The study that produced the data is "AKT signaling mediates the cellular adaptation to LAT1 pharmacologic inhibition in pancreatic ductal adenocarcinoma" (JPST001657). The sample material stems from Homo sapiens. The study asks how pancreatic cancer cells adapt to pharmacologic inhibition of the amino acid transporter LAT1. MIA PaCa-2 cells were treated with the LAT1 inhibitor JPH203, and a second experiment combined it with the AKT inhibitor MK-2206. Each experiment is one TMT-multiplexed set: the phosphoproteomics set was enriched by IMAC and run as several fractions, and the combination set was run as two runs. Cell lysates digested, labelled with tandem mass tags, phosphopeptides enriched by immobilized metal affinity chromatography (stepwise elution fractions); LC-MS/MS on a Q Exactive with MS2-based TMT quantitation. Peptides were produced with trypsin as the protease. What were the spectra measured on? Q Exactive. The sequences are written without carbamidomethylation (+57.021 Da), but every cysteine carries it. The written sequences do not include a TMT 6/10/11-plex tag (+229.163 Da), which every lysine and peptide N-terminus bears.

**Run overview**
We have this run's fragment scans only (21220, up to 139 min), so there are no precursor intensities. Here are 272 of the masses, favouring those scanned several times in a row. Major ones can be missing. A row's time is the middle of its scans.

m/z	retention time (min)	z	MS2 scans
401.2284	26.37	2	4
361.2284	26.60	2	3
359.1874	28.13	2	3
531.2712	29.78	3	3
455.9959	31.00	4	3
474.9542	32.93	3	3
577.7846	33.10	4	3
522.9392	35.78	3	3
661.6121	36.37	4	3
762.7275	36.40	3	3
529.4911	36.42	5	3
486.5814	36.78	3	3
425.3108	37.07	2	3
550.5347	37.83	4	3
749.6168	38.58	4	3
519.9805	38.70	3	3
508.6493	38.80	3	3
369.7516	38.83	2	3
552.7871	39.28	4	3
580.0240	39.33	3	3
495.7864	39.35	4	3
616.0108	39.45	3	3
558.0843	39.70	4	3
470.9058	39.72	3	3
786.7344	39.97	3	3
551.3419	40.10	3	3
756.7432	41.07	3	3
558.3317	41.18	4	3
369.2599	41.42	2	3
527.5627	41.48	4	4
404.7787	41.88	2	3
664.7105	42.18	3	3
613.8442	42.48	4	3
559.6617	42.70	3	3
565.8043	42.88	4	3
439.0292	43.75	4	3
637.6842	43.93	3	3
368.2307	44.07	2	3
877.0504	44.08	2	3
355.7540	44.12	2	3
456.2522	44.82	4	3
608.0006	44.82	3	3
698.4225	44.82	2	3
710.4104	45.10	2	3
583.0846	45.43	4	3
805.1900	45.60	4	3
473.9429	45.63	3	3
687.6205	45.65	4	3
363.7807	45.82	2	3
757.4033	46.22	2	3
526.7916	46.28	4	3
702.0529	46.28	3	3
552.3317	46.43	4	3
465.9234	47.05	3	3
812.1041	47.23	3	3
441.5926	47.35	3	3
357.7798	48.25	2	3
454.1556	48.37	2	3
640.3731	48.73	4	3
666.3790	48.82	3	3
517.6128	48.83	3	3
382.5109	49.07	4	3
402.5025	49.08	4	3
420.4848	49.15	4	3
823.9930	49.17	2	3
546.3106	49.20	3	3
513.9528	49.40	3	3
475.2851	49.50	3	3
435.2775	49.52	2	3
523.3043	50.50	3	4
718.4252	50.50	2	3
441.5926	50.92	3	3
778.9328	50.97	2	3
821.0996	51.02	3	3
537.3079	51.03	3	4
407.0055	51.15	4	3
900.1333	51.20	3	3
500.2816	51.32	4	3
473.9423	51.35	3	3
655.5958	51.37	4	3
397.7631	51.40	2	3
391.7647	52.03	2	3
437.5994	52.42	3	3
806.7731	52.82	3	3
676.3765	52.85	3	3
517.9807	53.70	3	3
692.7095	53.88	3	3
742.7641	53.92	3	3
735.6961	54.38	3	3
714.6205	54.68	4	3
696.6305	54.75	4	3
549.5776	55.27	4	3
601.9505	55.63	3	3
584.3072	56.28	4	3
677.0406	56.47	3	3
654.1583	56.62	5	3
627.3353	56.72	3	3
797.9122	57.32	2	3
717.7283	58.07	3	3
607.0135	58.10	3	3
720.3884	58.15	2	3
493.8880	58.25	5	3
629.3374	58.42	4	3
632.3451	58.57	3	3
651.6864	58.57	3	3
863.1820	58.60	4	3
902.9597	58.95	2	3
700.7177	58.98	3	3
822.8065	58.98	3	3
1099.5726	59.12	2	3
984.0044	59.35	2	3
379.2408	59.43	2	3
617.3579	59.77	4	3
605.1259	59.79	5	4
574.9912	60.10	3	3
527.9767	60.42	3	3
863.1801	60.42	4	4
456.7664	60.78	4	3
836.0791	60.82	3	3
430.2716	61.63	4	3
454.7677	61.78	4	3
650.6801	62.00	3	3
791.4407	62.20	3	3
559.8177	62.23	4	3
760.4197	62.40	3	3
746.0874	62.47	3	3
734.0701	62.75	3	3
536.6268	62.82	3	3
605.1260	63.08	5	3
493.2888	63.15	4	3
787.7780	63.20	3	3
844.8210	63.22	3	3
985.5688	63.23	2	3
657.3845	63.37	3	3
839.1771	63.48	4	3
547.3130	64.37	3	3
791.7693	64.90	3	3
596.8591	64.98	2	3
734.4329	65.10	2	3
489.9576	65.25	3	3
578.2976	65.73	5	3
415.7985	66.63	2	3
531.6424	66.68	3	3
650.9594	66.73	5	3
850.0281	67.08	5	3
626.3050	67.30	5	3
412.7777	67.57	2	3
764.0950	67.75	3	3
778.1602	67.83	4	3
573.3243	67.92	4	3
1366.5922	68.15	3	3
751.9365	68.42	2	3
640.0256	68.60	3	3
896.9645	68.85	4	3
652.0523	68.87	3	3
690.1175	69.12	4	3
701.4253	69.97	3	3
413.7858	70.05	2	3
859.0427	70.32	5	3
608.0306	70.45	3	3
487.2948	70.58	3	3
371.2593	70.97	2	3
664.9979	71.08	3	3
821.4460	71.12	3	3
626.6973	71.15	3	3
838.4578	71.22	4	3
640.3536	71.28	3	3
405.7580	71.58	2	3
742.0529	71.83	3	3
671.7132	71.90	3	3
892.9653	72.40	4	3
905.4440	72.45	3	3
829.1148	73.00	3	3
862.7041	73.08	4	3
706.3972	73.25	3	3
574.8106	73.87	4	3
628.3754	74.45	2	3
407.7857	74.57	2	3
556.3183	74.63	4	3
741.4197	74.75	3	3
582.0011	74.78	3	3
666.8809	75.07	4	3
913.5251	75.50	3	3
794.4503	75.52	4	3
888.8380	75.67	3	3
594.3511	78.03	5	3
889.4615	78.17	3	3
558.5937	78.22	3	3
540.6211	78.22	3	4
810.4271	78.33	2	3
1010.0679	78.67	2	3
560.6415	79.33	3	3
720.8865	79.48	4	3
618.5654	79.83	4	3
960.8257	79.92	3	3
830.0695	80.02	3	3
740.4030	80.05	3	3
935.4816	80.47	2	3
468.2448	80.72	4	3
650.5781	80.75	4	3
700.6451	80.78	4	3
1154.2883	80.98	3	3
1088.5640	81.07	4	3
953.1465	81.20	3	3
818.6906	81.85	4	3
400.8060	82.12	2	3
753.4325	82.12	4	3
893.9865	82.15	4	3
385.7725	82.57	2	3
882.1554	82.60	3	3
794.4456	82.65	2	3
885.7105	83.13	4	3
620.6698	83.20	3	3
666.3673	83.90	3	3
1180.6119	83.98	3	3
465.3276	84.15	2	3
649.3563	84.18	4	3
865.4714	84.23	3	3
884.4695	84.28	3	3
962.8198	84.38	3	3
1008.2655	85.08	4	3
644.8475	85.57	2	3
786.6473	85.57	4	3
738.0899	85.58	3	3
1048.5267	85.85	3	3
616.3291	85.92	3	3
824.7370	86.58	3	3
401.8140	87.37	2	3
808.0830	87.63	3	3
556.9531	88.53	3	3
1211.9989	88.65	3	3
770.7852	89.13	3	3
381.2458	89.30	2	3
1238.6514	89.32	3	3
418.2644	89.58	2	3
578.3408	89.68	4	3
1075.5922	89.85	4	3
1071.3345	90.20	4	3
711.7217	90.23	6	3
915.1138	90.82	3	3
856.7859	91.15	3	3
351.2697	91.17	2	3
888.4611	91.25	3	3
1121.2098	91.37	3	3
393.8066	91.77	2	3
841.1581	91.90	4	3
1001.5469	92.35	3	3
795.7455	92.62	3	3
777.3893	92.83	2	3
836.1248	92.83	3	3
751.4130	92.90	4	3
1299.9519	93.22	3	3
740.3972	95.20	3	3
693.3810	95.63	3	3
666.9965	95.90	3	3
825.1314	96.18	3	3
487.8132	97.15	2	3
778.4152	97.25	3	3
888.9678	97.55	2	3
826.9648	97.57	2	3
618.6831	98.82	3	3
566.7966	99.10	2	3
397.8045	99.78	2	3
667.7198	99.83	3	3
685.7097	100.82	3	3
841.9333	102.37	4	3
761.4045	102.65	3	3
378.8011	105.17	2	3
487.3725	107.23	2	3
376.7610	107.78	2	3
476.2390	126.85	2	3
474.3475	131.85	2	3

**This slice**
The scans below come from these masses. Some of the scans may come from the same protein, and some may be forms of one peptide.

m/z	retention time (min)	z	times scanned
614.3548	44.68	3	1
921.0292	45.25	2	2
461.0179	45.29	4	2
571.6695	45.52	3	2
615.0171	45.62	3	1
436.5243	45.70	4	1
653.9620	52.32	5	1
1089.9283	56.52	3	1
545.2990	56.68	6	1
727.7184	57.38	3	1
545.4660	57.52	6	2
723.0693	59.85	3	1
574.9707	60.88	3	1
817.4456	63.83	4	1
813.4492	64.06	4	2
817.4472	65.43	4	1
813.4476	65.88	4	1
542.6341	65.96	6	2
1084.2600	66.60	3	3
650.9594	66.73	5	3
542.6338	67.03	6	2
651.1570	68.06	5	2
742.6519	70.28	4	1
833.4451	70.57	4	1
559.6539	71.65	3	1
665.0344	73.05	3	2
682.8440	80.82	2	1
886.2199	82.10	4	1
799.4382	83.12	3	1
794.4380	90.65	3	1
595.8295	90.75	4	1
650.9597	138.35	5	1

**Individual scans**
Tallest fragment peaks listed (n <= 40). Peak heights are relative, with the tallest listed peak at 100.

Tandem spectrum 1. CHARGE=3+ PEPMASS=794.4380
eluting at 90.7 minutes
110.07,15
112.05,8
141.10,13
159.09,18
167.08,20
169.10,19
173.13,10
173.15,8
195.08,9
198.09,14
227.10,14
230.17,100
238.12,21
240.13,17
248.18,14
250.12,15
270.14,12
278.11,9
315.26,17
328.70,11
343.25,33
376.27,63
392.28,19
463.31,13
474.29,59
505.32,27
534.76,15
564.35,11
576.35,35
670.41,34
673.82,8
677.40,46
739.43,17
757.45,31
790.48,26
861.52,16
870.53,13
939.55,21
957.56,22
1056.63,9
Ion assignments:
141.10  int PA-CO
169.10  int PA
230.17  whole tag
240.13  int PAA
315.26  a1
343.25  b1
376.27  y1
474.29  b2
505.32  y2
576.35  y3
670.41  b4
677.40  y4
739.43  b5-H2O
757.45  b5
790.48  y5
861.52  y6
870.53  b6
939.55  b7-H2O
957.56  b7
1056.63  b8
Shortlist:
* LMPVSLSVQS[Phospho]PAALTAEK as its M+1 isotope, 0.98
Source protein: Protein HIRA (HIRA, P54198)

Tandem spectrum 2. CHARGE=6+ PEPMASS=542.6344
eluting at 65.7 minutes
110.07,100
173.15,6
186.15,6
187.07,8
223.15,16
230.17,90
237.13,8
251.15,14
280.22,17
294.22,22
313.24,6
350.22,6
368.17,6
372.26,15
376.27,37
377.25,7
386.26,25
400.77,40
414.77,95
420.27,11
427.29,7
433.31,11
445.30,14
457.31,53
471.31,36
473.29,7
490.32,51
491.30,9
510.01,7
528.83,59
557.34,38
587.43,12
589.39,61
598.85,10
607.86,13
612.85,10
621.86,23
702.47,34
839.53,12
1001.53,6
Ion assignments:
110.07  imm. H
187.07  int GE
223.15  int HL-CO
230.17  whole tag
237.13  int VH
251.15  int HL
294.22  b1++
350.22  int VHL
368.17  int MVH
376.27  y1
377.25  b3-H2O++
386.26  b3++
414.77  b4++
420.27  y5++
427.29  int KS-H2O
445.30  int KS
471.31  b5++
473.29  y2-NH3
490.32  y2
528.83  b6++
557.34  b7++
587.43  b1
589.39  y3
612.85  b8-H2O++
621.86  b8++
702.47  y4
839.53  y5
Shortlist:
* KPSGLN[Deamidated]GEAS[Phospho]KSQEMVHLVNK, 0.90
Source protein: CD44 antigen (CD44, P16070)

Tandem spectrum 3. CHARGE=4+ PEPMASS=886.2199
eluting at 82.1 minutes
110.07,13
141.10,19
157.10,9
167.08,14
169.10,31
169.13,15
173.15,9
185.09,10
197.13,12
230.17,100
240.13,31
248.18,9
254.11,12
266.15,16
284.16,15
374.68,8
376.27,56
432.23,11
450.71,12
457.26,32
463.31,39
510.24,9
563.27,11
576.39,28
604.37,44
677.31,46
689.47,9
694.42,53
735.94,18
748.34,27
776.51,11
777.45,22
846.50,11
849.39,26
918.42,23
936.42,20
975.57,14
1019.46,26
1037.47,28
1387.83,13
Ion assignments:
141.10  int PA-CO
157.10  int SP-CO
167.08  int SP-H2O
169.10  int PA
185.09  int SP
230.17  whole tag
240.13  int PAA
266.15  int PSV-H2O
284.16  int PSV
376.27  y1
432.23  b2
563.27  b3
604.37  y3
677.31  b4
694.42  y8++
735.94  y9-H3PO4++
748.34  b5
846.50  y5
849.39  b6
918.42  b7-H2O
936.42  b7
1019.46  b8-H2O
1037.47  b8
1387.83  y8
Shortlist:
* DSMNATSTPAALSPSVLTT[Phospho]PSKIEPMK, 0.75
* DSMNATSTPAALS[Phospho]PSVLTTPSKIEPMK, 0.10
* something unlisted, 0.15
The site of the modification is ambiguous.
Source protein: Protein HIRA (HIRA, P54198)

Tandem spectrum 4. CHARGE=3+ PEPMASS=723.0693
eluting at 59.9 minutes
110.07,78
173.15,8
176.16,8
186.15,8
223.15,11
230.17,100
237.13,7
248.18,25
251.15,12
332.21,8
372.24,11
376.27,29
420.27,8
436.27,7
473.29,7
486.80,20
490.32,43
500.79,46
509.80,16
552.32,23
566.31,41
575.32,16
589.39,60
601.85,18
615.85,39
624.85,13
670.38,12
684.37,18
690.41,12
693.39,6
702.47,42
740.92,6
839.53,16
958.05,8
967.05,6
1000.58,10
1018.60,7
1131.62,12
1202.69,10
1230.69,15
Against scan 2, this peptide measures about 1083.58 Da lighter. Recurring here: scan 2's y1, y2, y3, y4, y5 and y5++.
Ion assignments:
110.07  imm. H
223.15  int HL-CO
230.17  whole tag
237.13  int VH
251.15  int HL
372.24  b3-H3PO4++
376.27  y1
420.27  y5++
436.27  b4-H3PO4++
473.29  y2-NH3
490.32  y2
500.79  b5-H3PO4++
566.31  b6-H3PO4++
589.39  y3
615.85  b7-H3PO4++
684.37  b8-H3PO4++
690.41  prec-H3PO4+++
702.47  y4
740.92  b9-H3PO4++
839.53  y5
1000.58  b5-H3PO4
1131.62  b6-H3PO4
1230.69  b7-H3PO4
Shortlist:
* S[Phospho]KSQEMVHLVNK, 0.70
* SKS[Phospho]QEMVHLVNK, 0.25
The site of the modification is ambiguous.
Source protein: CD44 antigen (CD44, P16070)

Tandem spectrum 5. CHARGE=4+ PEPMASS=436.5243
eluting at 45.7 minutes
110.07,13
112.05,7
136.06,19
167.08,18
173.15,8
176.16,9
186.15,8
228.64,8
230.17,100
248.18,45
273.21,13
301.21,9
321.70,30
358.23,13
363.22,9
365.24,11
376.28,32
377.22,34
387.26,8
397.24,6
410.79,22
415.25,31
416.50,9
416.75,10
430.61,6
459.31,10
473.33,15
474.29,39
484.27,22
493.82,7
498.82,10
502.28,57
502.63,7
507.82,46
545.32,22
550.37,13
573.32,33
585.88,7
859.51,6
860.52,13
Ion assignments:
230.17  whole tag
273.21  a1
301.21  b1
358.23  b2
376.28  y1
387.26  a3
397.24  b3-H2O
410.79  y3++
415.25  b3
459.31  y4++
474.29  a4
484.27  b4-H2O
493.82  y5++
502.28  b4
545.32  a5
550.37  y6++
573.32  b5
585.88  y7++
Shortlist:
* AGGSAALS[Dehydrated]PSKK, 0.90
Source protein: Histone H1.10 (H1-10, Q92522)

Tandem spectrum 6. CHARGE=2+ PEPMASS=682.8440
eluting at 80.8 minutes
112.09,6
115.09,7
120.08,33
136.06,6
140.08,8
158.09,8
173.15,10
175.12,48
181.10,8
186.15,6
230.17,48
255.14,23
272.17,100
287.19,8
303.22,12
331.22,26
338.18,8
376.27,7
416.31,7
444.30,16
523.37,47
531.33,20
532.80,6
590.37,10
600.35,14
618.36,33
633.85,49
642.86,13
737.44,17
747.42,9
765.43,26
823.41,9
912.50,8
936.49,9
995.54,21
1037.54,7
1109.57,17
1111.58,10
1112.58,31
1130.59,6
Ion assignments:
112.09  imm. R-NH3
120.08  imm. F
158.09  y1-NH3
175.12  y1
230.17  whole tag
255.14  y2-NH3
272.17  y2
303.22  a1
331.22  b1
416.31  a2
444.30  b2
531.33  b3
590.37  a4
600.35  b4-H2O
618.36  b4
633.85  prec-H3PO4++
737.44  a5
747.42  b5-H2O
765.43  b5
823.41  y7-H3PO4
912.50  b6
936.49  y8-H3PO4
995.54  b7-H3PO4
Shortlist:
* TLSSFFT[Phospho]PR, 0.99
Source protein: DNA ligase 1 (LIG1, P18858)

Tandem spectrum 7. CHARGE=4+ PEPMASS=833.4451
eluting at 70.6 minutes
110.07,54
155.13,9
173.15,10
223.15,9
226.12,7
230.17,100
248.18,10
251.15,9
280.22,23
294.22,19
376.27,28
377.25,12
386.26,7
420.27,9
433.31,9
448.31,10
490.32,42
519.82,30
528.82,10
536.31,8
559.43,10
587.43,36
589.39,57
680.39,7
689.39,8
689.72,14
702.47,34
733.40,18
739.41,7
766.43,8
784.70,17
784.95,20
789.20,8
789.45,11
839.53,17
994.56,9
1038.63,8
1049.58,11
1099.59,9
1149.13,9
Ion assignments:
110.07  imm. H
223.15  int HL-CO
230.17  whole tag
251.15  int HL
294.22  b1++
376.27  y1
377.25  b3-H2O++
386.26  b3++
420.27  y5++
490.32  y2
519.82  b6-H2O++
528.82  b6++
559.43  a1
587.43  b1
589.39  y3
702.47  y4
839.53  y5
1038.63  b6-H2O
Shortlist:
* KPSGLN[Deamidated]GEAS[Phospho]KS[Phospho]QEMVHLVNK, 0.50
* KPS[Phospho]GLNGEASKS[Phospho]QEMVHLVNK as its M+1 isotope, 0.15
* KPS[Phospho]GLNGEAS[Phospho]KSQEMVHLVNK as its M+1 isotope, 0.15
* KPSGLNGEAS[Phospho]KS[Phospho]QEMVHLVNK as its M+1 isotope, 0.10
Source protein: CD44 antigen (CD44, P16070)

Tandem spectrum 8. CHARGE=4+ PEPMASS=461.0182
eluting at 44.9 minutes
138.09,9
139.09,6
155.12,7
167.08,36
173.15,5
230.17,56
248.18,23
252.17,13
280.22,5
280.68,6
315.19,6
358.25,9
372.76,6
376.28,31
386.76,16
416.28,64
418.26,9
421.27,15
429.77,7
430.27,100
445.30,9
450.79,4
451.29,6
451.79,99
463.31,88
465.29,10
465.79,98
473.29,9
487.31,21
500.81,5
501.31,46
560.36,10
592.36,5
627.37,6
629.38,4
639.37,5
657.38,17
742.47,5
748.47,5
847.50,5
Ion assignments:
230.17  whole tag
280.68  y3++
315.19  y4-H3PO4++
358.25  b3++
376.28  y1
386.76  b4++
421.27  b5-H2O++
430.27  b5++
445.30  y2-H2O
463.31  y2
465.79  b6++
501.31  b7++
560.36  y3
592.36  b9-H3PO4++
629.38  y4-H3PO4
742.47  y5-H3PO4
Shortlist:
* KAGGSAALS[Phospho]PSK, 0.99
Source protein: Histone H1.10 (H1-10, Q92522)

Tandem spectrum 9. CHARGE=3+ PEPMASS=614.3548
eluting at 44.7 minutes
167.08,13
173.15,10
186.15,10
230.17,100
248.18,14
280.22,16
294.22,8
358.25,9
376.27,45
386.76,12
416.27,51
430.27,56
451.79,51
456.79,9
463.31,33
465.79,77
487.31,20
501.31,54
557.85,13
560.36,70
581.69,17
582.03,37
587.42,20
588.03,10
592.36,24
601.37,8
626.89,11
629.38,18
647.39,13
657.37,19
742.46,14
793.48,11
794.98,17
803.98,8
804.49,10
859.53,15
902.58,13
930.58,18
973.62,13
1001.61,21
Same neutral mass as scan 8, at another charge and at about the same time. The peaks in common include scan 8's b3++, b4++, b5++, b6++, b7++, y1, y2 and y3.
Ion assignments:
230.17  whole tag
294.22  b1++
358.25  b3++
376.27  y1
386.76  b4++
430.27  b5++
456.79  b6-H2O++
463.31  y2
465.79  b6++
501.31  b7++
557.85  b8++
560.36  y3
581.69  prec-H3PO4+++
587.42  b1
592.36  b9-H3PO4++
629.38  y4-H3PO4
742.46  y5-H3PO4
859.53  b5
902.58  a6
930.58  b6
973.62  a7
1001.61  b7
Shortlist:
* KAGGSAALS[Phospho]PSK, 0.99
Source protein: Histone H1.10 (H1-10, Q92522)

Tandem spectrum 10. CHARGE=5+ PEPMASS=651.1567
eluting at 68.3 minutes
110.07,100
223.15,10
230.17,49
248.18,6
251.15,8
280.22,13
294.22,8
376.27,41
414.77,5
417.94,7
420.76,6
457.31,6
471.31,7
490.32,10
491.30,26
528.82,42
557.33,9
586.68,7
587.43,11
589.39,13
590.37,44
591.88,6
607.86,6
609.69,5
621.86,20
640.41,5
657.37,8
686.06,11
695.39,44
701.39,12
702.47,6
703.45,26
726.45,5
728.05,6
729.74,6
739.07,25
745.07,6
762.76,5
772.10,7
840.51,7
Ion assignments:
110.07  imm. H
223.15  int HL-CO
230.17  whole tag
251.15  int HL
294.22  b1++
376.27  y1
414.77  b4++
471.31  b5++
490.32  y2
528.82  b6++
557.33  b7++
587.43  b1
589.39  y3
621.86  b8++
657.37  b9++
702.47  y4
728.05  b14+++
Shortlist:
* KPSGLN[Deamidated]GEAS[Phospho]KSQEMVHLVNK as its M+1 isotope, 0.55
* KPSGLNGEAS[Phospho]KSQEMVHLVN[Deamidated]K as its M+1 isotope, 0.20
* something unlisted, 0.25
Source protein: CD44 antigen (CD44, P16070), if the peptide is right

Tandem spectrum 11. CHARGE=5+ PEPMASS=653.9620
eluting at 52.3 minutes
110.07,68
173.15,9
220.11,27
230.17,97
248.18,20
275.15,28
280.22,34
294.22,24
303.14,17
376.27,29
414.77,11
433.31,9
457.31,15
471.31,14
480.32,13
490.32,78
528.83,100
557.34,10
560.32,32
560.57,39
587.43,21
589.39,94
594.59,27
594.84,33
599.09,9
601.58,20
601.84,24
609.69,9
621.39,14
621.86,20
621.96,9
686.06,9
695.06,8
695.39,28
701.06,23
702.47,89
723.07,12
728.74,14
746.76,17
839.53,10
Ion assignments:
110.07  imm. H
230.17  whole tag
294.22  b1++
376.27  y1
414.77  b4++
471.31  b5++
490.32  y2
587.43  b1
589.39  y3
702.47  y4
839.53  y5
Shortlist:
* KPSGLNGEAS[Phospho]KSQEM[Oxidation]VHLVNK, 0.45
* KPSGLNGEASKS[Phospho]QEM[Oxidation]VHLVNK, 0.45
The site of the modification is ambiguous.
Source protein: CD44 antigen (CD44, P16070)

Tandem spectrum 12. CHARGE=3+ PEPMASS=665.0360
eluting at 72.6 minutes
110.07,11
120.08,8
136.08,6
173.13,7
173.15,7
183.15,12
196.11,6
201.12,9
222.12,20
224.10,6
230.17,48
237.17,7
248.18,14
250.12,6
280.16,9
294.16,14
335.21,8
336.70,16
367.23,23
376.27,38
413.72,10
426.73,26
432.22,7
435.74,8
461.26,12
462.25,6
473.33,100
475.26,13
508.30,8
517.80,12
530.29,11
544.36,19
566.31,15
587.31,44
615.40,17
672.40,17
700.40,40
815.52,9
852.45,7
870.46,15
Ion assignments:
110.07  imm. H
136.08  imm. Y
173.13  int IS-CO
201.12  int IS
230.17  whole tag
237.17  y2++
294.16  b3++
367.23  b1
376.27  y1
435.74  b6-H3PO4++
473.33  y2
530.29  b2
544.36  y3
587.31  b3
615.40  y4
672.40  a4
700.40  b4
815.52  y6
870.46  b6-H3PO4
Shortlist:
* HYGITS[Phospho]PISLAAPK, 0.90
* HYGIT[Phospho]SPISLAAPK, 0.10
The site of the modification is ambiguous.
Source protein: Poly(A) polymerase alpha (PAPOLA, P51003)

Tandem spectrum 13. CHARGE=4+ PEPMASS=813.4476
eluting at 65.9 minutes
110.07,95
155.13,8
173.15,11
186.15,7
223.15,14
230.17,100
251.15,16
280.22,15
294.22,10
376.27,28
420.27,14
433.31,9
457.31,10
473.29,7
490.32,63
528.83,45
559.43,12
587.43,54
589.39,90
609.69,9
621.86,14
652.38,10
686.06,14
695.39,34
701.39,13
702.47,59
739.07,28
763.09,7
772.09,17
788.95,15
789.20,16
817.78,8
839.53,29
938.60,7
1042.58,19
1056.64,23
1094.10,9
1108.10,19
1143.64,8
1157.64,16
Same neutral mass as scan 2, in a different charge state and at about the same time. The peaks in common include that scan's b6++, b8++, y1, y2, y3, y4, y5 and y5++.
Ion assignments:
110.07  imm. H
223.15  int HL-CO
230.17  whole tag
251.15  int HL
294.22  b1++
376.27  y1
420.27  y5++
473.29  y2-NH3
490.32  y2
528.83  b6++
559.43  a1
587.43  b1
589.39  y3
621.86  b8++
702.47  y4
788.95  prec-H3PO4++++
789.20  prec-H3PO4++++ isotope
839.53  y5
938.60  y6
1042.58  b14-H3PO4++
1056.64  b6
1108.10  b15-H3PO4++
1157.64  b16-H3PO4++
Shortlist:
* KPSGLN[Deamidated]GEAS[Phospho]KSQEMVHLVNK, 0.90
Source protein: CD44 antigen (CD44, P16070)

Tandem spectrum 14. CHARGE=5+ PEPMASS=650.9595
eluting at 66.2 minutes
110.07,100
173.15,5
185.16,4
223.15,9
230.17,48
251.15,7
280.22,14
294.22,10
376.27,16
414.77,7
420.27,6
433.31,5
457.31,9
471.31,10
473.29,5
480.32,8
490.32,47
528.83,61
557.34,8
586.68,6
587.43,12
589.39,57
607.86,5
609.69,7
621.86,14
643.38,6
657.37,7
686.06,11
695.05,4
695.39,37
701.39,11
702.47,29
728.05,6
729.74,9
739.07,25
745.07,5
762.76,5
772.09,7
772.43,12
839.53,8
Same neutral mass as scan 13, in a different charge state and at about the same time. A modification may sit on another residue here, which would move the fragments between the two sites. Shared peaks include that scan's b6++, b8++, y1, y2, y3, y4, y5 and y5++.
Ion assignments:
110.07  imm. H
223.15  int HL-CO
230.17  whole tag
251.15  int HL
294.22  b1++
376.27  y1
414.77  b4++
420.27  y5++
471.31  b5++
473.29  y2-NH3
490.32  y2
528.83  b6++
557.34  b7++
586.68  b11+++
587.43  b1
589.39  y3
621.86  b8++
657.37  b9++
702.47  y4
728.05  b14+++
839.53  y5
Shortlist:
* KPSGLN[Deamidated]GEASKS[Phospho]QEMVHLVNK, 0.90
Source protein: CD44 antigen (CD44, P16070)

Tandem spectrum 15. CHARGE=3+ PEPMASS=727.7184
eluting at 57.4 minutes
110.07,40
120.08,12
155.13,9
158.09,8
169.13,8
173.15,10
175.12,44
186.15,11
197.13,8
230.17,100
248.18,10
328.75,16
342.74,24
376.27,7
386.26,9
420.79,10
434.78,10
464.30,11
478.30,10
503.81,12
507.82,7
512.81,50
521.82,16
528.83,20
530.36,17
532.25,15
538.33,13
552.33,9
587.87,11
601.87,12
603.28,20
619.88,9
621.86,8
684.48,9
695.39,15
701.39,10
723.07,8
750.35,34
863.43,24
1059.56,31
Ion assignments:
120.08  imm. F
158.09  y1-NH3
169.13  int PV-CO
175.12  y1
197.13  int PV
230.17  whole tag
342.74  b2++
434.78  b4++
478.30  b5++
512.81  b6-H3PO4++
532.25  y5
603.28  y6
684.48  b2
750.35  y7
863.43  y8
1059.56  y10
Shortlist:
* PKPSSS[Phospho]PVIFAGGQDR, 0.98
Source protein: Poly(rC)-binding protein 2 (PCBP2, Q15366)

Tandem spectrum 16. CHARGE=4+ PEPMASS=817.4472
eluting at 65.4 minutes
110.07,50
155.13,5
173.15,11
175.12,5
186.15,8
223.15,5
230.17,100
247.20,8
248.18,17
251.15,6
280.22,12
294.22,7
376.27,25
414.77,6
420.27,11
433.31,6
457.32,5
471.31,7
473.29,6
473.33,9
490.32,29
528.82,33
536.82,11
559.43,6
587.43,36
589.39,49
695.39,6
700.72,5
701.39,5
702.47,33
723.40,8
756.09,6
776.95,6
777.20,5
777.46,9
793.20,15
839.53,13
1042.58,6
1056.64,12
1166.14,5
Against scan 2, the neutral mass is about 16.00 Da heavier. The peaks in common include scan 2's b5++, b6++, y1, y2, y3, y4, y5 and y5++.
Ion assignments:
110.07  imm. H
223.15  int HL-CO
230.17  whole tag
251.15  int HL
294.22  b1++
376.27  y1
414.77  b4++
420.27  y5++
471.31  b5++
473.29  y2-NH3
490.32  y2
528.82  b6++
559.43  a1
587.43  b1
589.39  y3
702.47  y4
839.53  y5
1042.58  b14-H3PO4++
1056.64  b6
Shortlist:
* KPSGLN[Deamidated]GEASKS[Phospho]QEM[Oxidation]VHLVNK, 0.90
Source protein: CD44 antigen (CD44, P16070)

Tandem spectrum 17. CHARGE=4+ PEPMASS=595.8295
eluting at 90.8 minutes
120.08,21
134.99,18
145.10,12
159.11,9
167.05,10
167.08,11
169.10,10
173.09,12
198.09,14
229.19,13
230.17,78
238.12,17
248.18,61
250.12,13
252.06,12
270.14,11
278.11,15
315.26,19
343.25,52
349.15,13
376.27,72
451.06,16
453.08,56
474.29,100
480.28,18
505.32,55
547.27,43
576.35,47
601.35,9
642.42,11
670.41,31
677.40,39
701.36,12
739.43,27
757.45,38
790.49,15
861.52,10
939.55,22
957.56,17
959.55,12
Ion assignments:
145.10  int TA-CO
169.10  int PA
173.09  int TA
230.17  whole tag
315.26  a1
343.25  b1
376.27  y1
474.29  b2
505.32  y2
576.35  y3
642.42  a4
670.41  b4
677.40  y4
739.43  b5-H2O
757.45  b5
790.49  y5
861.52  y6
939.55  b7-H2O
957.56  b7
Shortlist:
* LMPVSLSVQS[Phospho]PAALTAEK, 0.95
Source protein: Protein HIRA (HIRA, P54198)

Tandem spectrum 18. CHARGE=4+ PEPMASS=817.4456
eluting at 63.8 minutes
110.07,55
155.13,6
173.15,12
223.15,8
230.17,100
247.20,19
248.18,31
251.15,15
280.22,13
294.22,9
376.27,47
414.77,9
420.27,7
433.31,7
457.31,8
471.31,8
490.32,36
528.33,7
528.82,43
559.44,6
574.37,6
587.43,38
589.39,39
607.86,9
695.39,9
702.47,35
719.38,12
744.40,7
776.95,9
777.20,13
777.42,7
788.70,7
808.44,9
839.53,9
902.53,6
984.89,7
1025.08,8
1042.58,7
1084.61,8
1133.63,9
The same precursor as scan 16, but 2 min earlier. A modification may sit on another residue here, which would move the fragments between the two sites. Shared peaks include scan 16's b5++, b6++, y1, y2, y3, y4, y5 and y5++.
Ion assignments:
110.07  imm. H
223.15  int HL-CO
230.17  whole tag
251.15  int HL
294.22  b1++
376.27  y1
414.77  b4++
420.27  y5++
471.31  b5++
490.32  y2
528.82  b6++
559.44  a1
587.43  b1
589.39  y3
702.47  y4
839.53  y5
1042.58  b14-H3PO4++
Shortlist:
* KPSGLN[Deamidated]GEAS[Phospho]KSQEM[Oxidation]VHLVNK, 0.90
Source protein: CD44 antigen (CD44, P16070)

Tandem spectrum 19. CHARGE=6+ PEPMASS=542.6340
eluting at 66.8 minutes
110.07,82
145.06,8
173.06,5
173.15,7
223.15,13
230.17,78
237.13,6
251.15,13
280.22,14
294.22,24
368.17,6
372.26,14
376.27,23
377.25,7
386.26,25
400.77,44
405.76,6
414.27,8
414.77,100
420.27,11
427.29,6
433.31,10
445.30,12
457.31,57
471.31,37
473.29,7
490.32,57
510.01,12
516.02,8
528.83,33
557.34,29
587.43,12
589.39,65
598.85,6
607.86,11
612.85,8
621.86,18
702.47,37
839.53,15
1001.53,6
Same neutral mass as scan 14, in a different charge state. A modification may sit on another residue here, which would move the fragments between the two sites. The peaks in common include scan 14's b7++, b8++, y1, y2, y3, y4, y5 and y5++.
Ion assignments:
110.07  imm. H
145.06  int SG
173.06  int N[Deamidated]G
223.15  int HL-CO
230.17  whole tag
237.13  int VH
251.15  int HL
294.22  b1++
368.17  int MVH
376.27  y1
377.25  b3-H2O++
386.26  b3++
405.76  b4-H2O++
414.77  b4++
420.27  y5++
427.29  int KS-H2O
445.30  int KS
471.31  b5++
473.29  y2-NH3
490.32  y2
528.83  b6++
557.34  b7++
587.43  b1
589.39  y3
612.85  b8-H2O++
621.86  b8++
702.47  y4
839.53  y5
Shortlist:
* KPSGLN[Deamidated]GEAS[Phospho]KSQEMVHLVNK, 0.90
Source protein: CD44 antigen (CD44, P16070)

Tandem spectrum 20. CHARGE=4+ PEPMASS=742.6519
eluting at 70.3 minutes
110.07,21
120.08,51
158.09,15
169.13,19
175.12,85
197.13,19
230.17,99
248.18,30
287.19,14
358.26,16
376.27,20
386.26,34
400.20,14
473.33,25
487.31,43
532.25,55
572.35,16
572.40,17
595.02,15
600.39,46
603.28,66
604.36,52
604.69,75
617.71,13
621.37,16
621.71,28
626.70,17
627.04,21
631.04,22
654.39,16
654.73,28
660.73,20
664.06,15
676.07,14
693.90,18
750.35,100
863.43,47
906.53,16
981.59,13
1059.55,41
Compared with scan 15, this peptide measures about 786.45 Da heavier. Shared peaks include scan 15's y1, y5, y6, y7, y8 and y10.
Ion assignments:
120.08  imm. F
158.09  y1-NH3
169.13  int PV-CO
175.12  y1
197.13  int PV
230.17  whole tag
287.19  b1
358.26  a2
386.26  b2
400.20  y3-H2O
487.31  b3
532.25  y5
572.40  a4
600.39  b4
603.28  y6
750.35  y7
863.43  y8
1059.55  y10
Shortlist:
* GVTIPYRPKPSSS[Phospho]PVIFAGGQDR, 0.60
* GVTIPYRPKPSS[Phospho]SPVIFAGGQDR, 0.15
* GVTIPYRPKPS[Phospho]SSPVIFAGGQDR, 0.10
* something unlisted, 0.15
The site of the modification is ambiguous.
Source protein: Poly(rC)-binding protein 2 (PCBP2, Q15366)

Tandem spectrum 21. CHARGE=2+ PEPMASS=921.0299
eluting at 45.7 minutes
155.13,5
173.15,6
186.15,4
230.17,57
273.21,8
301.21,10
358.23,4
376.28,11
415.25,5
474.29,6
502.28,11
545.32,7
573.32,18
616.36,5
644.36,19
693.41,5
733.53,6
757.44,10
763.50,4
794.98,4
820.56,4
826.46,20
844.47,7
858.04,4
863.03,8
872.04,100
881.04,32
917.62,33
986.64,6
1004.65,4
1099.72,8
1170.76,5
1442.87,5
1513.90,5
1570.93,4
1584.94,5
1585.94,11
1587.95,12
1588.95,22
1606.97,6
Relative to scan 5, the neutral mass is about 97.98 Da heavier. Recurring here: that scan's b1, b2, b3, b4, b5 and y1.
Ion assignments:
230.17  whole tag
273.21  a1
301.21  b1
358.23  b2
376.28  y1
415.25  b3
474.29  a4
502.28  b4
545.32  a5
573.32  b5
616.36  a6
644.36  b6
733.53  y2
757.44  b7
820.56  y3
826.46  b8-H3PO4
872.04  prec-H3PO4++
917.62  y4
986.64  y5-H3PO4
1099.72  y6-H3PO4
1170.76  y7-H3PO4
1442.87  y11-H3PO4
Shortlist:
* AGGSAALS[Phospho]PSKK, 0.98
Source protein: Histone H1.10 (H1-10, Q92522)

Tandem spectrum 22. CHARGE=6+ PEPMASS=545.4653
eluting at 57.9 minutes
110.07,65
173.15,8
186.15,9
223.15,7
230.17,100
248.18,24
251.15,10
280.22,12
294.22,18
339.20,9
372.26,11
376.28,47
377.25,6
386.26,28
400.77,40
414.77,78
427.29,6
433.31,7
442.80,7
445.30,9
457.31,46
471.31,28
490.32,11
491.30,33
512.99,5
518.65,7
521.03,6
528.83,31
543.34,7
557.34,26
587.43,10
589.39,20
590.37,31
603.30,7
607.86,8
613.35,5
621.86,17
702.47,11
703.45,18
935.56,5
Ion assignments:
110.07  imm. H
223.15  int HL-CO
230.17  whole tag
251.15  int HL
294.22  b1++
376.28  y1
377.25  b3-H2O++
386.26  b3++
414.77  b4++
427.29  int KS-H2O
445.30  int KS
471.31  b5++
490.32  y2
528.83  b6++
557.34  b7++
587.43  b1
589.39  y3
621.86  b8++
702.47  y4
Shortlist:
* KPSGLN[Deamidated]GEAS[Phospho]KSQEM[Oxidation]VHLVNK as its M+1 isotope, 0.90
Source protein: CD44 antigen (CD44, P16070)

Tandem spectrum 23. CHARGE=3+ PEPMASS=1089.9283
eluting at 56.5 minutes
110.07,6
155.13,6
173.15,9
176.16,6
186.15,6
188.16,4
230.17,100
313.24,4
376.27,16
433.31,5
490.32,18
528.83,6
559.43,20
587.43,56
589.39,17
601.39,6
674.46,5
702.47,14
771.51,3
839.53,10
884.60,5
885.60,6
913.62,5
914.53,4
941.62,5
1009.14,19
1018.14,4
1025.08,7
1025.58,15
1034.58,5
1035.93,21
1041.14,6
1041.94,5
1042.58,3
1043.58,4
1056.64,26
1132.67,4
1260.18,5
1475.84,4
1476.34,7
Ion assignments:
110.07  imm. H
230.17  whole tag
376.27  y1
490.32  y2
528.83  b6++
559.43  a1
587.43  b1
589.39  y3
702.47  y4
771.51  b3
839.53  y5
913.62  a5
941.62  b5
1042.58  b14-H3PO4++
1056.64  b6
Shortlist:
* KPSGLN[Deamidated]GEAS[Phospho]KSQEM[Oxidation]VHLVNK as its M+1 isotope, 0.90
Source protein: CD44 antigen (CD44, P16070)

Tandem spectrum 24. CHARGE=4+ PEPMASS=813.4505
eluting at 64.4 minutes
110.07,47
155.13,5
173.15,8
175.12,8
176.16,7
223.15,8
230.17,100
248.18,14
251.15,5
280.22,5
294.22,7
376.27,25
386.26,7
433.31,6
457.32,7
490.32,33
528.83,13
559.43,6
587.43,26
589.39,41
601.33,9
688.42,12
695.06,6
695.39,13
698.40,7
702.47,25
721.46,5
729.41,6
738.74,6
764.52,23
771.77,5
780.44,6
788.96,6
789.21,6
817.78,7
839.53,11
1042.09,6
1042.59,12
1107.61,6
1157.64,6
The same neutral mass as scan 2, in a different charge state. Recurring here: scan 2's b1++, b3++, b6++, y1, y2, y3, y4 and y5.
Ion assignments:
110.07  imm. H
223.15  int HL-CO
230.17  whole tag
251.15  int HL
294.22  b1++
376.27  y1
386.26  b3++
490.32  y2
528.83  b6++
559.43  a1
587.43  b1
589.39  y3
702.47  y4
788.96  prec-H3PO4++++
789.21  prec-H3PO4++++ isotope
839.53  y5
1042.59  b14-H3PO4++
1157.64  b16-H3PO4++
Shortlist:
* KPSGLN[Deamidated]GEAS[Phospho]KSQEMVHLVNK, 0.75
* KPSGLNGEASKS[Phospho]QEMVHLVNK as its M+1 isotope, 0.05
* KPSGLNGEAS[Phospho]KSQEMVHLVNK as its M+1 isotope, 0.05
Source protein: CD44 antigen (CD44, P16070)

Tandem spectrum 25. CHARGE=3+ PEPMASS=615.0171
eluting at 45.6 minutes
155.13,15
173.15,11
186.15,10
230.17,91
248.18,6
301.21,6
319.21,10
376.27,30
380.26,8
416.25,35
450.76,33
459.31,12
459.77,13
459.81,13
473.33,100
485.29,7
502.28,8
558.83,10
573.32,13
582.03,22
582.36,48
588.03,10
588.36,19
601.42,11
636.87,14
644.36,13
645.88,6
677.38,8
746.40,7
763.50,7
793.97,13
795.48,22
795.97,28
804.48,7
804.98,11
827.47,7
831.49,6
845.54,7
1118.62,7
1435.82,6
Ion assignments:
230.17  whole tag
301.21  b1
376.27  y1
459.31  y4++
459.81  y4++ isotope
502.28  b4
573.32  b5
644.36  b6
Shortlist:
* AGGSAALS[Phospho]PSKK as its M+2 isotope, 0.65
* something unlisted, 0.35
Source protein: Histone H1.10 (H1-10, Q92522), if the peptide is right

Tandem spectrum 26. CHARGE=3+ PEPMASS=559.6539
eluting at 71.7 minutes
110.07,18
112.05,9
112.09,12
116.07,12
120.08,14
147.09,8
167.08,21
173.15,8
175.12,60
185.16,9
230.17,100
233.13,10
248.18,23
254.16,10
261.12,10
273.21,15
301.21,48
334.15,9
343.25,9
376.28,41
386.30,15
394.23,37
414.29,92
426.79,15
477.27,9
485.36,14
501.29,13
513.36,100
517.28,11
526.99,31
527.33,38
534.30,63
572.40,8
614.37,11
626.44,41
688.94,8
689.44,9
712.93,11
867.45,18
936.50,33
Ion assignments:
112.09  imm. R-NH3
175.12  y1
230.17  whole tag
233.13  int PY-CO
254.16  int PR
261.12  int PY
273.21  a1
301.21  b1
386.30  a2
394.23  y6++
414.29  b2
477.27  y8-H3PO4++
485.36  a3
513.36  b3
517.28  y4-NH3
526.99  prec-H3PO4+++
527.33  prec-H3PO4+++ isotope
534.30  y4
626.44  b4
Shortlist:
* ALVLPS[Phospho]PRPYVR, 0.99
Source protein: DNA ligase 1 (LIG1, P18858)

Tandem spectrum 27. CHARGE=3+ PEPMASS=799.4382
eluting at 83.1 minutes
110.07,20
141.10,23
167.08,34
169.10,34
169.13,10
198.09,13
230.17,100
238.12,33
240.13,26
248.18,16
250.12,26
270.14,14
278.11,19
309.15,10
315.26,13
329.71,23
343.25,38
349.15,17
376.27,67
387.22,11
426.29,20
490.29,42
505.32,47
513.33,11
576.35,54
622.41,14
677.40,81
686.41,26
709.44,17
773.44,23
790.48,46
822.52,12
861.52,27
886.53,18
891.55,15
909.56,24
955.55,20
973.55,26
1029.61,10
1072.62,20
Compared with scan 17, this peptide measures about 16.00 Da heavier. Recurring here: scan 17's b1, y1, y2, y3, y4, y5 and y6. Shifted by that mass: scan 17's b2 to 490.29, b4 to 686.41, b5 to 773.44, b7 to 973.55.
Ion assignments:
141.10  int PA-CO
169.10  int PA
230.17  whole tag
240.13  int PAA
315.26  a1
343.25  b1
376.27  y1
387.22  int VSLS
426.29  b2-CH4SO
490.29  b2
505.32  y2
576.35  y3
622.41  b4-CH4SO
677.40  y4
686.41  b4
709.44  b5-CH4SO
773.44  b5
790.48  y5
822.52  b6-CH4SO
861.52  y6
886.53  b6
909.56  b7-CH4SO
955.55  b7-H2O
973.55  b7
1029.61  y8
1072.62  b8
Shortlist:
* LM[Oxidation]PVSLSVQS[Phospho]PAALTAEK, 0.99
Source protein: Protein HIRA (HIRA, P54198)

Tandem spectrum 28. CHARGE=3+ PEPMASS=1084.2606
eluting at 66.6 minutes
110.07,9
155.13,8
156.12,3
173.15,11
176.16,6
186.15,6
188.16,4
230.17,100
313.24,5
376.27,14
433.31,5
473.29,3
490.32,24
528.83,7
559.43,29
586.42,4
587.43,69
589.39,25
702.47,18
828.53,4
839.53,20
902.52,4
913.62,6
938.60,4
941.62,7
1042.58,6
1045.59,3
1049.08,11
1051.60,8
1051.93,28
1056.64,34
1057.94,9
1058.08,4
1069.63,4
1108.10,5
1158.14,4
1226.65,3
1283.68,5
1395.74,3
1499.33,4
Same neutral mass as scan 19, in a different charge state and at about the same time. Shared peaks include scan 19's b1, b6++, y1, y2, y3, y4 and y5.
Ion assignments:
110.07  imm. H
230.17  whole tag
376.27  y1
473.29  y2-NH3
490.32  y2
528.83  b6++
559.43  a1
587.43  b1
589.39  y3
702.47  y4
828.53  b4
839.53  y5
913.62  a5
938.60  y6
941.62  b5
1042.58  b14-H3PO4++
1049.08  y15-H3PO4++
1051.60  prec-H3PO4+++
1051.93  prec-H3PO4+++ isotope
1056.64  b6
1069.63  y7
1108.10  b15-H3PO4++
1283.68  y20-H3PO4++
Shortlist:
* KPSGLN[Deamidated]GEAS[Phospho]KSQEMVHLVNK, 0.90
Source protein: CD44 antigen (CD44, P16070)

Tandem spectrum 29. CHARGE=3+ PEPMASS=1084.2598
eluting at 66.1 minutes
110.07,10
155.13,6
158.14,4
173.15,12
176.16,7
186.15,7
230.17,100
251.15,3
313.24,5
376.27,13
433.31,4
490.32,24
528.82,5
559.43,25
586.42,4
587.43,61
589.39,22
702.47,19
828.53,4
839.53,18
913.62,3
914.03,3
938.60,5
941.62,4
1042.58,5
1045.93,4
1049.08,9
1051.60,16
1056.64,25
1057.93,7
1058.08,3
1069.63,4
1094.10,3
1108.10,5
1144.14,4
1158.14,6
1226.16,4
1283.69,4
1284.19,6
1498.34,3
The same precursor as scan 28. A modification may sit on another residue here, which would move the fragments between the two sites. The peaks in common include that scan's b1, y1, y2, y3, y4, y5, y6 and y7.
Ion assignments:
110.07  imm. H
230.17  whole tag
251.15  int HL
376.27  y1
490.32  y2
559.43  a1
587.43  b1
589.39  y3
702.47  y4
839.53  y5
914.03  b12-H3PO4++
938.60  y6
1042.58  b14-H3PO4++
1049.08  y15-H2O++
1051.60  prec-H3PO4+++
1058.08  y15++
1069.63  y7
1108.10  b15-H3PO4++
1226.16  b17-H3PO4++
1283.69  y20-H3PO4++
1284.19  y20-H3PO4++ isotope
Shortlist:
* KPS[Phospho]GLN[Deamidated]GEASKSQEMVHLVNK, 0.90
Source protein: CD44 antigen (CD44, P16070)

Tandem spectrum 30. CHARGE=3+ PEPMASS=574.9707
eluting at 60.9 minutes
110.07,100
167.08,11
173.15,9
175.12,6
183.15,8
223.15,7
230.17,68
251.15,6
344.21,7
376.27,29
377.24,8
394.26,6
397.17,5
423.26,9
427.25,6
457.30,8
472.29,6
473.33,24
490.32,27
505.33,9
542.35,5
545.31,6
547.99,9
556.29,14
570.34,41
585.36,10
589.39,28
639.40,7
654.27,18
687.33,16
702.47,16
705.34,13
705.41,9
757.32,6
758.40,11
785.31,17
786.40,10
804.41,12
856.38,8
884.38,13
Compared with scan 29, this peptide measures about 1527.87 Da lighter. The peaks in common include scan 29's y1, y2, y3 and y4.
Ion assignments:
110.07  imm. H
223.15  int HL-CO
230.17  whole tag
251.15  int HL
376.27  y1
397.17  b1
427.25  b2-H3PO4
490.32  y2
556.29  b3-H3PO4
589.39  y3
654.27  b3
687.33  b4-H3PO4
702.47  y4
757.32  a4
785.31  b4
786.40  b5-H3PO4
856.38  a5
884.38  b5
Shortlist:
* S[Phospho]QEMVHLVNK, 0.99
Source protein: CD44 antigen (CD44, P16070)

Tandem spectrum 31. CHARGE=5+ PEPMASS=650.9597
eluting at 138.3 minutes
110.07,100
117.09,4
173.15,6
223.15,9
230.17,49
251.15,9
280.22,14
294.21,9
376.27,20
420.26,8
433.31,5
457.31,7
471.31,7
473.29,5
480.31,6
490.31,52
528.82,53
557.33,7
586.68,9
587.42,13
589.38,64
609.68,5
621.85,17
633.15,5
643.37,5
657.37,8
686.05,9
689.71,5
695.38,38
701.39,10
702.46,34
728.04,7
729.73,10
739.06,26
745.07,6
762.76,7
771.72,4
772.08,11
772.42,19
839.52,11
The same neutral mass as scan 2, at another charge, but 73 min later. Recurring here: scan 2's b7++, b8++, y1, y2, y3, y4, y5 and y5++.
Ion assignments:
110.07  imm. H
223.15  int HL-CO
230.17  whole tag
251.15  int HL
294.21  b1++
376.27  y1
420.26  y5++
471.31  b5++
473.29  y2-NH3
490.31  y2
528.82  b6++
557.33  b7++
587.42  b1
589.38  y3
621.85  b8++
657.37  b9++
702.46  y4
728.04  b14+++
771.72  b15+++
839.52  y5
Shortlist:
* KPSGLN[Deamidated]GEAS[Phospho]KSQEMVHLVNK, 0.90
Source protein: CD44 antigen (CD44, P16070)

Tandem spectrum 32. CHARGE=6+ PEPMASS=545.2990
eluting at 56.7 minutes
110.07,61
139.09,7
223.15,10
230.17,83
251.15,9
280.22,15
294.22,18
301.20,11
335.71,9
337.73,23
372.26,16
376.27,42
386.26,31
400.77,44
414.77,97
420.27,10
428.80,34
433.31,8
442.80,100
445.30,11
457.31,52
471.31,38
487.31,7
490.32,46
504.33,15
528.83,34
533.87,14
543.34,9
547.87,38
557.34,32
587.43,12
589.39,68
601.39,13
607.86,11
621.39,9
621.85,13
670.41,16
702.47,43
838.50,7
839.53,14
Same neutral mass as scan 18, in a different charge state, but 7 min earlier. Recurring here: that scan's b5++, b6++, y1, y2, y3, y4, y5 and y5++.
Ion assignments:
110.07  imm. H
223.15  int HL-CO
230.17  whole tag
251.15  int HL
294.22  b1++
376.27  y1
386.26  b3++
414.77  b4++
420.27  y5++
445.30  int KS
471.31  b5++
490.32  y2
528.83  b6++
557.34  b7++
587.43  b1
589.39  y3
702.47  y4
839.53  y5
Shortlist:
* KPSGLN[Deamidated]GEAS[Phospho]KSQEM[Oxidation]VHLVNK, 0.90
Source protein: CD44 antigen (CD44, P16070)

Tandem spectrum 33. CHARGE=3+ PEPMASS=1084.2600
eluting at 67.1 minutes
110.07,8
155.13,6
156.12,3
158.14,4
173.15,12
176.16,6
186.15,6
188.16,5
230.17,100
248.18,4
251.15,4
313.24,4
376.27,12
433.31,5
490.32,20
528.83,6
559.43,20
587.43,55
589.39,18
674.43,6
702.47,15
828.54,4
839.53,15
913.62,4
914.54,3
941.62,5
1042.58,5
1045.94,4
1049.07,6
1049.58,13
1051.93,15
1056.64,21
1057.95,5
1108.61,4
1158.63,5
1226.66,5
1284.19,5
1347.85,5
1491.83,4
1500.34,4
The same precursor as scan 29. A modification may sit on another residue here, which would move the fragments between the two sites. Recurring here: scan 29's b1, y1, y2, y3, y4 and y5.
Ion assignments:
110.07  imm. H
230.17  whole tag
251.15  int HL
376.27  y1
490.32  y2
528.83  b6++
559.43  a1
587.43  b1
589.39  y3
702.47  y4
828.54  b4
839.53  y5
913.62  a5
941.62  b5
1042.58  b14-H3PO4++
1049.07  y15-H3PO4++
1049.58  y15-H3PO4++ isotope
1056.64  b6
Shortlist:
* KPSGLN[Deamidated]GEAS[Phospho]KSQEMVHLVNK, 0.90
Source protein: CD44 antigen (CD44, P16070)

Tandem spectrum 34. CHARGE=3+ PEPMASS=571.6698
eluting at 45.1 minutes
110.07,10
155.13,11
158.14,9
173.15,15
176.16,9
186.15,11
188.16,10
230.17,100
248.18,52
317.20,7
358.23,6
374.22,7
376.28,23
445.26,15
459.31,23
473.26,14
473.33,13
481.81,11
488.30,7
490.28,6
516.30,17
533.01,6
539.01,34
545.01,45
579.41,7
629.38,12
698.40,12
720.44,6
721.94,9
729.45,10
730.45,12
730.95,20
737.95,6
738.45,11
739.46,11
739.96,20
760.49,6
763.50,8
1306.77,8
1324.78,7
Relative to scan 21, the neutral mass is about 128.06 Da lighter. Shared peaks include that scan's y1. Moved by the same mass: that scan's b4 to 374.22 (b2 here), b5 to 445.26 (b3 here), b6 to 516.30 (b4 here), b7 to 629.38 (b5 here).
Ion assignments:
230.17  whole tag
374.22  b2
376.28  y1
445.26  b3
459.31  y4++
488.30  a4
516.30  b4
539.01  prec-H3PO4+++
629.38  b5
698.40  b6-H3PO4
Shortlist:
* GSAALS[Phospho]PSKK, 0.98
Source protein: Histone H1.10 (H1-10, Q92522)

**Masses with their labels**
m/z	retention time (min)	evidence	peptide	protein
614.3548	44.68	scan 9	KAGGSAALS[Phospho]PSK	H1-10
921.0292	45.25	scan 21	AGGSAALS[Phospho]PSKK	H1-10
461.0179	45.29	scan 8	KAGGSAALS[Phospho]PSK	H1-10
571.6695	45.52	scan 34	GSAALS[Phospho]PSKK	H1-10
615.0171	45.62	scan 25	AGGSAALS[Phospho]PSKK as its M+2 isotope (uncertain)	H1-10, if the peptide is right
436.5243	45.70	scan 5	AGGSAALS[Dehydrated]PSKK	H1-10
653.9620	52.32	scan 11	KPSGLNGEAS[Phospho]KSQEM[Oxidation]VHLVNK (site uncertain)	CD44
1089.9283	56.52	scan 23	KPSGLN[Deamidated]GEAS[Phospho]KSQEM[Oxidation]VHLVNK as its M+1 isotope	CD44
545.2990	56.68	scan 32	KPSGLN[Deamidated]GEAS[Phospho]KSQEM[Oxidation]VHLVNK	CD44
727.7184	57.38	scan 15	PKPSSS[Phospho]PVIFAGGQDR	PCBP2
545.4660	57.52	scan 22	KPSGLN[Deamidated]GEAS[Phospho]KSQEM[Oxidation]VHLVNK as its M+1 isotope	CD44
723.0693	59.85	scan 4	S[Phospho]KSQEMVHLVNK (site uncertain)	CD44
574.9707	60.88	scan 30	S[Phospho]QEMVHLVNK	CD44
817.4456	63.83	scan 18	KPSGLN[Deamidated]GEAS[Phospho]KSQEM[Oxidation]VHLVNK	CD44
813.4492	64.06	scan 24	KPSGLN[Deamidated]GEAS[Phospho]KSQEMVHLVNK (modification uncertain)	CD44
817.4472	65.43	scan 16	KPSGLN[Deamidated]GEASKS[Phospho]QEM[Oxidation]VHLVNK	CD44
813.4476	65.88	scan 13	KPSGLN[Deamidated]GEAS[Phospho]KSQEMVHLVNK	CD44
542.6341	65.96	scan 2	KPSGLN[Deamidated]GEAS[Phospho]KSQEMVHLVNK	CD44
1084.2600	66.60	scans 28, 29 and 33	KPSGLN[Deamidated]GEAS[Phospho]KSQEMVHLVNK	CD44
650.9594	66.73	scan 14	KPSGLN[Deamidated]GEASKS[Phospho]QEMVHLVNK	CD44
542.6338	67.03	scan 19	KPSGLN[Deamidated]GEAS[Phospho]KSQEMVHLVNK	CD44
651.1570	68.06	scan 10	KPSGLN[Deamidated]GEAS[Phospho]KSQEMVHLVNK as its M+1 isotope (uncertain)	CD44, if the peptide is right
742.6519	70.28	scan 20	GVTIPYRPKPSSS[Phospho]PVIFAGGQDR (site uncertain)	PCBP2
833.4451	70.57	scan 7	KPSGLN[Deamidated]GEAS[Phospho]KS[Phospho]QEMVHLVNK (modification uncertain)	CD44
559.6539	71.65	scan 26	ALVLPS[Phospho]PRPYVR	LIG1
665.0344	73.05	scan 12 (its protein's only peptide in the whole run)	HYGITS[Phospho]PISLAAPK (site uncertain)	PAPOLA (rests on one peptide)
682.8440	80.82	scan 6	TLSSFFT[Phospho]PR	LIG1
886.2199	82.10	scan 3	DSMNATSTPAALSPSVLTT[Phospho]PSKIEPMK (site uncertain)	HIRA
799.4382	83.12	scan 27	LM[Oxidation]PVSLSVQS[Phospho]PAALTAEK	HIRA
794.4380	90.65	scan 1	LMPVSLSVQS[Phospho]PAALTAEK as its M+1 isotope	HIRA
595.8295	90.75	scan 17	LMPVSLSVQS[Phospho]PAALTAEK	HIRA
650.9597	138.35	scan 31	KPSGLN[Deamidated]GEAS[Phospho]KSQEMVHLVNK	CD44

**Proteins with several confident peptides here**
- Scans 1, 3, 17 and 27: 2 peptides of Protein HIRA (HIRA, P54198). These scans cover residues 537-563 and 652-669 of its 1017 residues.
- Scans 2, 4, 7, 11, 13, 14, 16, 18, 19, 22, 23, 24, 28, 29, 30, 31, 32 and 33: 3 peptides of CD44 antigen (CD44, P16070). These scans cover residues 695-715 of its 742 residues. Scan 10 may belong here too.
- Scans 5, 8, 9, 21 and 34: 3 peptides of Histone H1.10 (H1-10, Q92522). These scans cover residues 23-35 of its 213 residues. Scan 25 may belong here too.
- Scans 6 and 26: 2 peptides of DNA ligase 1 (LIG1, P18858). These scans cover residues 227-235 and 814-825 of its 919 residues.
- Scans 15 and 20: 2 peptides of Poly(rC)-binding protein 2 (PCBP2, Q15366). These scans cover residues 177-199 of its 365 residues.